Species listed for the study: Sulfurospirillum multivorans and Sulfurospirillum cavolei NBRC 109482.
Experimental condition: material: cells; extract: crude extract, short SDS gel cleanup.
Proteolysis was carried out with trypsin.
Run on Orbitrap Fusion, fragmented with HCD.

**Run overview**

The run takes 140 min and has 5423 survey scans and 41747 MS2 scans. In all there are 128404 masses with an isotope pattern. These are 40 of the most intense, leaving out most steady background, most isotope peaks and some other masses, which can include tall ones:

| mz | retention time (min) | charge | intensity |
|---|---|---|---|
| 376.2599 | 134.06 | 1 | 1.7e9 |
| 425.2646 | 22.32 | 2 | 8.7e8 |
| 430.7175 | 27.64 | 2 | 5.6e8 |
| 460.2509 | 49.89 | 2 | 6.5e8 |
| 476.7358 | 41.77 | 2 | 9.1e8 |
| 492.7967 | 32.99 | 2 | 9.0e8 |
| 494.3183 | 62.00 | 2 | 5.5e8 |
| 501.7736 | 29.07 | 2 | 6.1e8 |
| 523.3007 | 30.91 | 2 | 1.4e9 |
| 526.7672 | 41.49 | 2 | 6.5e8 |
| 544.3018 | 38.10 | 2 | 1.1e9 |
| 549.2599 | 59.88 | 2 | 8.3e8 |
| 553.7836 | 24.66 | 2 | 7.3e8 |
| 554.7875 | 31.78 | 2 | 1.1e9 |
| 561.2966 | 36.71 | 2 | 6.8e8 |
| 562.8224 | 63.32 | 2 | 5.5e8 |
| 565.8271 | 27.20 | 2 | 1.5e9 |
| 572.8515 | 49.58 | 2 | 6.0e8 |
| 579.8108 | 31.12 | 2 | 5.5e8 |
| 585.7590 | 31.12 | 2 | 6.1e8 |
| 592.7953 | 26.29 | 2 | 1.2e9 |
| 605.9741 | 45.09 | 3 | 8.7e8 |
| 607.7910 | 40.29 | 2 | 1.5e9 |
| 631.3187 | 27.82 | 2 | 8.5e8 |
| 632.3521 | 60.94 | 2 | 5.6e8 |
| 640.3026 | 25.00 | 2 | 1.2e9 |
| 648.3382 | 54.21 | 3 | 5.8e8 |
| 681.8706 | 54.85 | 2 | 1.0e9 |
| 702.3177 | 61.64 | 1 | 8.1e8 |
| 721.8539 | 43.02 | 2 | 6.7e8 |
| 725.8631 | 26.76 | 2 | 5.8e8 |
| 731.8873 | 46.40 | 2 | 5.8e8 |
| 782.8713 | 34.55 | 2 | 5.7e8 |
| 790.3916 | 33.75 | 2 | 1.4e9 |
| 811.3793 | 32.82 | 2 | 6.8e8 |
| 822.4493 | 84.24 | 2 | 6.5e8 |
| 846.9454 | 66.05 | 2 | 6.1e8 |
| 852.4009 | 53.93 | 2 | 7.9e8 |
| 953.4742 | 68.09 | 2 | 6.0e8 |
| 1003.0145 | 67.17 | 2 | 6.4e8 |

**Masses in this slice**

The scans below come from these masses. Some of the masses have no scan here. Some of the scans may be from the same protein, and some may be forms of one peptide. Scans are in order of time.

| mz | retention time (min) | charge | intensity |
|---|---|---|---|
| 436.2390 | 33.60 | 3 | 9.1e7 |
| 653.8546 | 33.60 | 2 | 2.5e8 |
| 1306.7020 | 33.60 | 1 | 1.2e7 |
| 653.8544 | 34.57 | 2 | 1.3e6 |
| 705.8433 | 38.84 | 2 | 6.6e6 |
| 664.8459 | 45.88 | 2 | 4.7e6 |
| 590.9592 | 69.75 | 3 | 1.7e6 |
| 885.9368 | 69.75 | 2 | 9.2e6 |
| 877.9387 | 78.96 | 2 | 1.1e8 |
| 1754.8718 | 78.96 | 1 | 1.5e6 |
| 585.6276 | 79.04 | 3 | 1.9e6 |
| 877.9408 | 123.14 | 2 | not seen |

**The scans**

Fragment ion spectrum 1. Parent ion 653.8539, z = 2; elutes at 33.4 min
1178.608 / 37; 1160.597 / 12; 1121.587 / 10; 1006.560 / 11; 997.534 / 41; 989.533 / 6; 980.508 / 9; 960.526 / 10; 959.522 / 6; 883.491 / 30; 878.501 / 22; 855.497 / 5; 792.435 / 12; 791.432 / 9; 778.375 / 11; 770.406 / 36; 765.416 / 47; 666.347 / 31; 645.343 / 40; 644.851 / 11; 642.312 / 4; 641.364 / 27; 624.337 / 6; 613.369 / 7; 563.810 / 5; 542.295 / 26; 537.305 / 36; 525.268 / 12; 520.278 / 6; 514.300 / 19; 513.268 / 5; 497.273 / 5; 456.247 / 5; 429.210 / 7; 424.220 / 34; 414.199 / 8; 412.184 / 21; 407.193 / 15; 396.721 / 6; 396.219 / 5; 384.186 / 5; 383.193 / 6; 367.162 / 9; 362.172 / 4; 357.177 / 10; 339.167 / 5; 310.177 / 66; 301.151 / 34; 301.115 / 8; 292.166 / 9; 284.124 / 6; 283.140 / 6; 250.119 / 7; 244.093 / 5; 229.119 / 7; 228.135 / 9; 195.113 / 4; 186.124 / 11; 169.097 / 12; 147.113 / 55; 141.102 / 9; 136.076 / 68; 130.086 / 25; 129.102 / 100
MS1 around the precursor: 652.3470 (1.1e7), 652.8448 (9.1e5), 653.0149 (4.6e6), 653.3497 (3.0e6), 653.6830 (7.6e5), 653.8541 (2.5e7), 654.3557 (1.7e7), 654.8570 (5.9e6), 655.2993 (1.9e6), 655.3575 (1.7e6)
Peaks accounted for:
147.11,y1 +K
310.18,y2 +Y
424.22,y3 +N
537.31,y4 +L
666.35,y5 +E
765.42,y6 +V
878.50,y7 +I
1006.56,y8 +Q
1121.59,y9 +D
1178.61,y10 +G
186.12,b2 +KG
301.15,b3 +D
429.21,b4 +Q
542.30,b5 +I
641.36,b6 +V
770.41,b7 +E
883.49,b8 +L
997.53,b9 +N
1160.60,b10 +Y
129.10,y1-H2O
130.09,y1-NH3
292.17,y2-H2O
407.19,y3-NH3
520.28,y4-NH3
989.53,y8-NH3
169.10,b2-NH3
283.14,b3-H2O
284.12,b3-NH3
412.18,b4-NH3
525.27,b5-NH3
624.34,b6-NH3
980.51,b9-NH3
514.30,a5
613.37,a6
855.50,a8
644.85,prec-H2O++
645.34,prec-NH3++
228.14,int(LN)
229.12,int(VE)
244.09,int(DQ)
301.12,int(GDQ)
357.18,int(DQI)
414.20,int(GDQI)
456.25,int(DQIV)
136.08,imm. Y
First choice: KGDQIVELNYK
Certainty: 0.99
From: Pyruvate-ferredoxin/flavodoxin oxidoreductase (por, A0AA86AQI5)

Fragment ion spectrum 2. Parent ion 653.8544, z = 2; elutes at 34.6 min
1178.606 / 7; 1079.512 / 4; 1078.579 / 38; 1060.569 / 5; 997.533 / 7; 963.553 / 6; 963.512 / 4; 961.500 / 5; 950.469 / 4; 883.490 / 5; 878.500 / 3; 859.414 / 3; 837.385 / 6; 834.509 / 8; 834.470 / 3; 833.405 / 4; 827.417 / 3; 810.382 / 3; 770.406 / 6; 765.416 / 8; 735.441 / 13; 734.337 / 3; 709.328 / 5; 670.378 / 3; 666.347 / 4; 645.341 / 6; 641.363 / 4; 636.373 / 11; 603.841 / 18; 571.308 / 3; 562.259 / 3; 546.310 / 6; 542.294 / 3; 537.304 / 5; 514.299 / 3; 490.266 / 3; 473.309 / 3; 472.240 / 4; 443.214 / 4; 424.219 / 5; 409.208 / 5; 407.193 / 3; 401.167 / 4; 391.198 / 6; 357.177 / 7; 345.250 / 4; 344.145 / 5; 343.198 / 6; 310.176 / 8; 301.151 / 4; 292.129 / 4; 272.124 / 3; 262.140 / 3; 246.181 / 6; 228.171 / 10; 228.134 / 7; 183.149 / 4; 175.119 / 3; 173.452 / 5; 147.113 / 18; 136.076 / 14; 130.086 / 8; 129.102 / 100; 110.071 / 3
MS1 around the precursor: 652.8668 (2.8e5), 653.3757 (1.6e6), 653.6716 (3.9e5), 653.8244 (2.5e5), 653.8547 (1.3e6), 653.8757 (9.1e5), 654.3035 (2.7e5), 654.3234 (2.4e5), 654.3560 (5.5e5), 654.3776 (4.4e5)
The same precursor as scan 1. Recurring here: that scan's y1, y2, y3, y4, y5, y6, y7 and y10.
Peaks accounted for:
147.11,y1 +K
310.18,y2 +Y
424.22,y3 +N
537.30,y4 +L
666.35,y5 +E
765.42,y6 +V
878.50,y7 +I
1178.61,y10 +GDQ
301.15,b3 +KGD
542.29,b5 +QI
641.36,b6 +V
770.41,b7 +E
883.49,b8 +L
997.53,b9 +N
129.10,y1-H2O
130.09,y1-NH3
407.19,y3-NH3
490.27,b9-H2O++
514.30,a5
645.34,prec-NH3++
357.18,int(DQI)
391.20,int(LNY)
136.08,imm. Y
First choice: KGDQIVELNYK
Certainty: 0.99
From: Pyruvate-ferredoxin/flavodoxin oxidoreductase (por, A0AA86AQI5)
Further peaks fit a co-eluting peptide: VKDEVVYQVVK, 2+, precursor 653.38. Ions: b2 228.17, y2 246.18, b3 343.20, y3 345.25, b4 472.24, y4 473.31, b5 571.31, y5 636.37, b6 670.38, y6 735.44, y7 834.51, b8 961.50, y8 963.55, b9 1060.57, y9 1078.58

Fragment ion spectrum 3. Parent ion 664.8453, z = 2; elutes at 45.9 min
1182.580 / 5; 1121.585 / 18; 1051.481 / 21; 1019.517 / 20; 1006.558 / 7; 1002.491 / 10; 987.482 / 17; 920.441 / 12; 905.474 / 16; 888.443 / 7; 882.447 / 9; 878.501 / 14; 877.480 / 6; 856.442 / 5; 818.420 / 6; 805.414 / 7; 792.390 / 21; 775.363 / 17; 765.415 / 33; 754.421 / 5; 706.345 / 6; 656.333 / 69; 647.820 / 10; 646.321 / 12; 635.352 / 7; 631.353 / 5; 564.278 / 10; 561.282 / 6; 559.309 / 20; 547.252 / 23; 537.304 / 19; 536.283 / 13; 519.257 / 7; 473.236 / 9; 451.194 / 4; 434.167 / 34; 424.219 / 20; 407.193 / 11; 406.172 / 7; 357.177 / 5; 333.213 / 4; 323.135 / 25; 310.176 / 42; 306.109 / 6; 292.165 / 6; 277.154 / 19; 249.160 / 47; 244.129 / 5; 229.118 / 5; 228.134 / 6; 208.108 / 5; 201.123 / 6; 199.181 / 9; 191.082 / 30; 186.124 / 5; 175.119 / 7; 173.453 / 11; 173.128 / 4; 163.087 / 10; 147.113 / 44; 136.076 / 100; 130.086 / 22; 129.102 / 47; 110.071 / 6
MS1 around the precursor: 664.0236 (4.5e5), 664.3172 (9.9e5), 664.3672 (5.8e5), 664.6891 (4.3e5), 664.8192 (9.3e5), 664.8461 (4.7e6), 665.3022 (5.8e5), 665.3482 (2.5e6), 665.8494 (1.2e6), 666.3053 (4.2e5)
Against scan 2, the neutral mass is about 21.98 Da heavier. Shared peaks include that scan's y1, y2, y3, y4, y6 and y7. Shifted by that mass: that scan's b3 to 323.14, b5 to 564.28, b7 to 792.39, b8 to 905.47, b9 to 1019.52.
Peaks accounted for:
147.11,y1 +K
310.18,y2 +Y
424.22,y3 +N
537.30,y4 +L
765.42,y6 +VE
878.50,y7 +I
1006.56,y8 +Q
186.12,b2 +KG
323.14,b3 +D[Cation:Na]
451.19,b4 +Q
564.28,b5 +I
792.39,b7 +VE
905.47,b8 +L
1019.52,b9 +N
1182.58,b10 +Y
129.10,y1-H2O
130.09,y1-NH3
292.17,y2-H2O
407.19,y3-NH3
306.11,b3-NH3
434.17,b4-NH3
547.25,b5-NH3
646.32,b6-NH3
775.36,b7-NH3
888.44,b8-NH3
1002.49,b9-NH3
536.28,a5
877.48,a8
656.33,prec-NH3++
201.12,int(VE-CO)
228.13,int(LN)
229.12,int(VE)
357.18,int(ELN)
136.08,imm. Y
First choice: KGDQIVELNYK with a sodium ion in place of a proton (+21.982 Da); the site is not settled
Certainty: 0.90
From: Pyruvate-ferredoxin/flavodoxin oxidoreductase (por, A0AA86AQI5)

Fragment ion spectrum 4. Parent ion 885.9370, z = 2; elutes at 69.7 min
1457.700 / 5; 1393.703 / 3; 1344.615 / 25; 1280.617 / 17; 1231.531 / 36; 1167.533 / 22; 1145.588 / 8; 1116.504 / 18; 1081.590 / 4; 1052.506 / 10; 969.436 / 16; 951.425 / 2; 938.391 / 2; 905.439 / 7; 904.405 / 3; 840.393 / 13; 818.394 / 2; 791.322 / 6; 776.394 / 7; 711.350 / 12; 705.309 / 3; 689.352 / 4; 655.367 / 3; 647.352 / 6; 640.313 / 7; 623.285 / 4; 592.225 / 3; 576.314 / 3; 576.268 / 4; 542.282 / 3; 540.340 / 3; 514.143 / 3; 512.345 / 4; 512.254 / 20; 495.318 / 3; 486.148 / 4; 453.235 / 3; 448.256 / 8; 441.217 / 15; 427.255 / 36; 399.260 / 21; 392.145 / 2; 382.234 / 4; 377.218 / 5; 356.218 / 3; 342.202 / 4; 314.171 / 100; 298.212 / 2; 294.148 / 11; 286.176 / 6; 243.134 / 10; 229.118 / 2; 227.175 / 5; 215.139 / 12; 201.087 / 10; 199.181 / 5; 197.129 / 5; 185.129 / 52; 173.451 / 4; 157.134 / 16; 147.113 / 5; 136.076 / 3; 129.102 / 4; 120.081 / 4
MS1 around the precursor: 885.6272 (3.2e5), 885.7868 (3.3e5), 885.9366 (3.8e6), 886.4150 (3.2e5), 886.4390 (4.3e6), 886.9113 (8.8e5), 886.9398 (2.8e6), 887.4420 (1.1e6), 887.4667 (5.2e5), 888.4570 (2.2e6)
Peaks accounted for:
147.11,y1 +K
294.15,y2 +M[Oxidation]
441.22,y3 +F
512.25,y4 +A
640.31,y5 +Q
711.35,y6 +A
840.39,y7 +E
969.44,y8 +E
1116.50,y9 +F
1231.53,y10 +D
1344.62,y11 +I
1457.70,y12 +I
185.13,b2 +LA
314.17,b3 +E
427.26,b4 +I
540.34,b5 +I
655.37,b6 +D
129.10,y1-H2O
377.22,y3-CH4SO
448.26,y4-CH4SO
576.31,y5-CH4SO
623.29,y5-NH3
647.35,y6-CH4SO
776.39,y7-CH4SO
905.44,y8-CH4SO
951.43,y8-H2O
1052.51,y9-CH4SO
1167.53,y10-CH4SO
1280.62,y11-CH4SO
1393.70,y12-CH4SO
157.13,a2
286.18,a3
399.26,a4
512.35,a5
199.18,int(II-CO)
201.09,int(AE)
215.14,int(EI-CO)
227.18,int(II)
229.12,int(ID)
243.13,int(EI)
342.20,int(IID)
356.22,int(EII)
392.15,int(DFE)
120.08,imm. F
First choice: LAEIIDFEEAQAFM[Oxidation]K
Certainty: 0.99
From: Pyruvate-ferredoxin/flavodoxin oxidoreductase (por, A0AA86AQI5)

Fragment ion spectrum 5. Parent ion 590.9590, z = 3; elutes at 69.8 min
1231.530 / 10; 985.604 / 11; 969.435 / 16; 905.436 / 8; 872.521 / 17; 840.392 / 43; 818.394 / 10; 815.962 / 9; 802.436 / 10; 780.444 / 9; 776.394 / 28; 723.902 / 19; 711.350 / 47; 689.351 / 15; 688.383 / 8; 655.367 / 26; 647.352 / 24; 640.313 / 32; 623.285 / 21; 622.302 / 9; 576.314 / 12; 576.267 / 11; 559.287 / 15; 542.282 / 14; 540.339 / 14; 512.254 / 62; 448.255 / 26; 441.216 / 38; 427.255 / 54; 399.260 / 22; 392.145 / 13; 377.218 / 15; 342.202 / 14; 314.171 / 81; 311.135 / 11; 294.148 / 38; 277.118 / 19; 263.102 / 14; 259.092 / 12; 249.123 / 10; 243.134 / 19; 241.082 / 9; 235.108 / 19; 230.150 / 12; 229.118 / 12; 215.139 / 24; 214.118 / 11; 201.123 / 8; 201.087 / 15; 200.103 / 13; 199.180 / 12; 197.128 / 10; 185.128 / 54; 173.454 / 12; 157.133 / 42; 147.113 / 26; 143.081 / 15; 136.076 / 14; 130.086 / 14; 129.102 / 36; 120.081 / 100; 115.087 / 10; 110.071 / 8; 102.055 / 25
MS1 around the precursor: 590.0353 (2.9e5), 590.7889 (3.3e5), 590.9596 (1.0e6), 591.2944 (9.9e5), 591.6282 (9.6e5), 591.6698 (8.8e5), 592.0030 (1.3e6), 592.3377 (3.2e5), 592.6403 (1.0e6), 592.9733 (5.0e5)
Same neutral mass as scan 4, in a different charge state and at about the same time. Shared peaks include scan 4's y2, y3, y4, y5, y6, y7, y8 and y10.
Peaks accounted for:
147.11,y1 +K
294.15,y2 +M[Oxidation]
441.22,y3 +F
512.25,y4 +A
640.31,y5 +Q
711.35,y6 +A
840.39,y7 +E
969.44,y8 +E
1231.53,y10 +DF
185.13,b2 +LA
314.17,b3 +E
427.26,b4 +I
540.34,b5 +I
655.37,b6 +D
802.44,b7 +F
129.10,y1-H2O
130.09,y1-NH3
230.15,y2-CH4SO
277.12,y2-NH3
377.22,y3-CH4SO
448.26,y4-CH4SO
576.31,y5-CH4SO
623.29,y5-NH3
647.35,y6-CH4SO
776.39,y7-CH4SO
905.44,y8-CH4SO
157.13,a2
399.26,a4
200.10,int(AQ)
201.09,int(AE)
201.12,int(ID-CO)
215.14,int(EI-CO)
229.12,int(ID)
235.11,int(DF-CO)
241.08,int(EE-H2O)
243.13,int(EI)
259.09,int(EE)
263.10,int(DF)
342.20,int(IID)
392.15,int(DFE)
102.06,imm. E
120.08,imm. F
First choice: LAEIIDFEEAQAFM[Oxidation]K
Certainty: 0.99
From: Pyruvate-ferredoxin/flavodoxin oxidoreductase (por, A0AA86AQI5)

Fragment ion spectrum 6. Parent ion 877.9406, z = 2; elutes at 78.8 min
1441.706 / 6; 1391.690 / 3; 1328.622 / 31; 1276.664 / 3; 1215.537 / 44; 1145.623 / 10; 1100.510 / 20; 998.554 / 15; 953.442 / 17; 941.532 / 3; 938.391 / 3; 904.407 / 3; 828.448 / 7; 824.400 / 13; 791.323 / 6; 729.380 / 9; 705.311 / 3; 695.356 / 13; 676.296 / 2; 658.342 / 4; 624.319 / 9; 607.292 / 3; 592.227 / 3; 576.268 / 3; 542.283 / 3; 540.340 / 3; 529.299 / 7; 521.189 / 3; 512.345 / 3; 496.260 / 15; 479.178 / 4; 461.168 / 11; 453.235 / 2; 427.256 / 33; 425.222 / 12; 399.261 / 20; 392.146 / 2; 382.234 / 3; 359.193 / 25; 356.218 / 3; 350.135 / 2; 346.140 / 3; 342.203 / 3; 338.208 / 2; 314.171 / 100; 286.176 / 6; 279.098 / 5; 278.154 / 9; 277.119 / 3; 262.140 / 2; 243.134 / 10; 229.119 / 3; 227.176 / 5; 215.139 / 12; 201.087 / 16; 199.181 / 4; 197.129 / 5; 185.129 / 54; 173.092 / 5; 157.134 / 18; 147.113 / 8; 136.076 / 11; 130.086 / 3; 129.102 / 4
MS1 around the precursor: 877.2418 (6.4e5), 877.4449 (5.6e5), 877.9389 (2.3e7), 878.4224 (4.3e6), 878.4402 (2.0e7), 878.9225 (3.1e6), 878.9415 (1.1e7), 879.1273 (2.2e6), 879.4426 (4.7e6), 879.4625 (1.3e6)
Against scan 5, the neutral mass is about 15.99 Da lighter. The peaks in common include that scan's b2, b3, b4, b5 and y1. Moved by the same mass: that scan's y2 to 278.15, y3 to 425.22, y4 to 496.26, y5 to 624.32, y6 to 695.36.
Peaks accounted for:
147.11,y1 +K
278.15,y2 +M
425.22,y3 +F
496.26,y4 +A
624.32,y5 +Q
695.36,y6 +A
824.40,y7 +E
953.44,y8 +E
1100.51,y9 +F
1215.54,y10 +D
1328.62,y11 +I
1441.71,y12 +I
185.13,b2 +LA
314.17,b3 +E
427.26,b4 +I
540.34,b5 +I
129.10,y1-H2O
130.09,y1-NH3
607.29,y5-NH3
157.13,a2
286.18,a3
399.26,a4
512.35,a5
173.09,int(AE-CO)
199.18,int(II-CO)
201.09,int(AE)
215.14,int(EI-CO)
227.18,int(II)
229.12,int(ID)
243.13,int(EI)
277.12,int(FE)
338.21,int(EII-H2O)
342.20,int(IID)
356.22,int(EII)
392.15,int(DFE)
521.19,int(DFEE)
First choice: LAEIIDFEEAQAFMK
Certainty: 0.99
From: Pyruvate-ferredoxin/flavodoxin oxidoreductase (por, A0AA86AQI5)

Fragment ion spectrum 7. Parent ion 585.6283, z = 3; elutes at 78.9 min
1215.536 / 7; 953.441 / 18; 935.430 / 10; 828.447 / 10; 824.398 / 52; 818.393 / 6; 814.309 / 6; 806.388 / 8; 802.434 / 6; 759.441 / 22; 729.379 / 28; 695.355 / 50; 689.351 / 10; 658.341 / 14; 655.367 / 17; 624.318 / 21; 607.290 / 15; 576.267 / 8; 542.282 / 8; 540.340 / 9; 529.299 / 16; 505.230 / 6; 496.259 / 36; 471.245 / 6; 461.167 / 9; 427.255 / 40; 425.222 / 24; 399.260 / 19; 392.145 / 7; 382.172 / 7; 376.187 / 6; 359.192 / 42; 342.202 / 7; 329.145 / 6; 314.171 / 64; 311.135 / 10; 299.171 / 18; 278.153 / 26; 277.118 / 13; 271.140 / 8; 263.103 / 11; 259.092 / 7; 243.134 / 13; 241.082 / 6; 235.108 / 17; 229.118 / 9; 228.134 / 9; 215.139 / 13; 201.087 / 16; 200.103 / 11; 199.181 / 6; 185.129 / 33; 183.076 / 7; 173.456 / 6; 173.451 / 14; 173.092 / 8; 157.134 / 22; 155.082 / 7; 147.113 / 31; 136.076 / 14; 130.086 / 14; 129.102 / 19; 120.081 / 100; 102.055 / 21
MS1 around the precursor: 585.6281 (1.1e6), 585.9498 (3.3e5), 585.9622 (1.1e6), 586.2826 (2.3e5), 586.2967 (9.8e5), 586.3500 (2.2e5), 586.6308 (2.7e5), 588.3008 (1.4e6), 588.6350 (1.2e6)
Same neutral mass as scan 6, at another charge and at about the same time. The peaks in common include that scan's y2, y3, y4, y5, y6, y7, y8 and y10.
Peaks accounted for:
147.11,y1 +K
278.15,y2 +M
425.22,y3 +F
496.26,y4 +A
624.32,y5 +Q
695.36,y6 +A
824.40,y7 +E
953.44,y8 +E
1215.54,y10 +DF
185.13,b2 +LA
314.17,b3 +E
427.26,b4 +I
540.34,b5 +I
655.37,b6 +D
802.43,b7 +F
129.10,y1-H2O
130.09,y1-NH3
607.29,y5-NH3
806.39,y7-H2O
935.43,y8-H2O
157.13,a2
399.26,a4
173.09,int(AE-CO)
183.08,int(AE-H2O)
200.10,int(AQ)
201.09,int(AE)
215.14,int(EI-CO)
229.12,int(ID)
235.11,int(DF-CO)
241.08,int(EE-H2O)
243.13,int(EI)
259.09,int(EE)
263.10,int(DF)
271.14,int(AQA)
277.12,int(FE)
311.14,int(EAQ-H2O)
329.15,int(EAQ)
342.20,int(IID)
376.19,int(IDF)
392.15,int(DFE)
471.25,int(EIID)
505.23,int(IDFE)
102.06,imm. E
120.08,imm. F
First choice: LAEIIDFEEAQAFMK
Certainty: 0.99
From: Pyruvate-ferredoxin/flavodoxin oxidoreductase (por, A0AA86AQI5)

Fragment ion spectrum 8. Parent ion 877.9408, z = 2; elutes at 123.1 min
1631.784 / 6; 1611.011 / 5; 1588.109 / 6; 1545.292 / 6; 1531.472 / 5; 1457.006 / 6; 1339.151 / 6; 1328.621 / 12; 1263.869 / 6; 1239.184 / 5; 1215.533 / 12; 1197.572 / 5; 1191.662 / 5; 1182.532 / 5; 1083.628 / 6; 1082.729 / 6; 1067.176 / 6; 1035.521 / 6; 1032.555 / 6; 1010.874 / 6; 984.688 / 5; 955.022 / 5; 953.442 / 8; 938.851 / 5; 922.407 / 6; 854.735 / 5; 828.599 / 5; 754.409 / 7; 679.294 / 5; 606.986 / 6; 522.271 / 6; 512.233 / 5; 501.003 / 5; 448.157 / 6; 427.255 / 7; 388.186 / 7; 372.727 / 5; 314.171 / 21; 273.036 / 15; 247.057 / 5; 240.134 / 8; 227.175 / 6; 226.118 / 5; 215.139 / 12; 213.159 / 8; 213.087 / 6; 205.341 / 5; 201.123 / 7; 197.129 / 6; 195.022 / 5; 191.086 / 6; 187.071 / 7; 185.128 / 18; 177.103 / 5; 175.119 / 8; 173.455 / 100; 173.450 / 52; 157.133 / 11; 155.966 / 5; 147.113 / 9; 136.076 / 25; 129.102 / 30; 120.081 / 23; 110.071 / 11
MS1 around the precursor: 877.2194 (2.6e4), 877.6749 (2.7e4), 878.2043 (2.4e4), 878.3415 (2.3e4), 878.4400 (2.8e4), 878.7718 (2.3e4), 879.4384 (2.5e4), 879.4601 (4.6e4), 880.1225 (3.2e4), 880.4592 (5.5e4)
The same precursor as scan 6, but 44 min later. Recurring here: scan 6's b2, b3, b4, y1, y8, y10 and y11.
Peaks accounted for:
147.11,y1 +K
953.44,y8
1215.53,y10 +DF
1328.62,y11 +I
185.13,b2 +LA
314.17,b3 +E
427.26,b4 +I
129.10,y1-H2O
157.13,a2
120.08,imm. F
First choice: LAEIIDFEEAQAFMK
Certainty: 0.90
From: Pyruvate-ferredoxin/flavodoxin oxidoreductase (por, A0AA86AQI5)

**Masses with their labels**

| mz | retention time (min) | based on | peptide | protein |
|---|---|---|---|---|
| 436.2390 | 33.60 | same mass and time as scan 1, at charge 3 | KGDQIVELNYK | por |
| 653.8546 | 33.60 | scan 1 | KGDQIVELNYK | por |
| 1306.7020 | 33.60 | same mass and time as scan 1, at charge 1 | KGDQIVELNYK | por |
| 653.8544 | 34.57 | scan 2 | KGDQIVELNYK | por |
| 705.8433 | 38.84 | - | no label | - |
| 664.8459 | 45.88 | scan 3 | KGDQIVELNYK with a sodium ion in place of a proton (+21.982 Da) (unlocalised) | por |
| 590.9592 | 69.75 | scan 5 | LAEIIDFEEAQAFM[Oxidation]K | por |
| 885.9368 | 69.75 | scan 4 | LAEIIDFEEAQAFM[Oxidation]K | por |
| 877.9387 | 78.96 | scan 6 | LAEIIDFEEAQAFMK | por |
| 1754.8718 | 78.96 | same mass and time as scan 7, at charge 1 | LAEIIDFEEAQAFMK | por |
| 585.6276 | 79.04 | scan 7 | LAEIIDFEEAQAFMK | por |
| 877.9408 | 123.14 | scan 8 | LAEIIDFEEAQAFMK | por |

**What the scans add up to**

- Scans 1, 2, 3, 4, 5, 6, 7 and 8: 2 peptides of Pyruvate-ferredoxin/flavodoxin oxidoreductase (por, A0AA86AQI5). These scans cover residues 568-582 and 592-602 of its 1187 residues.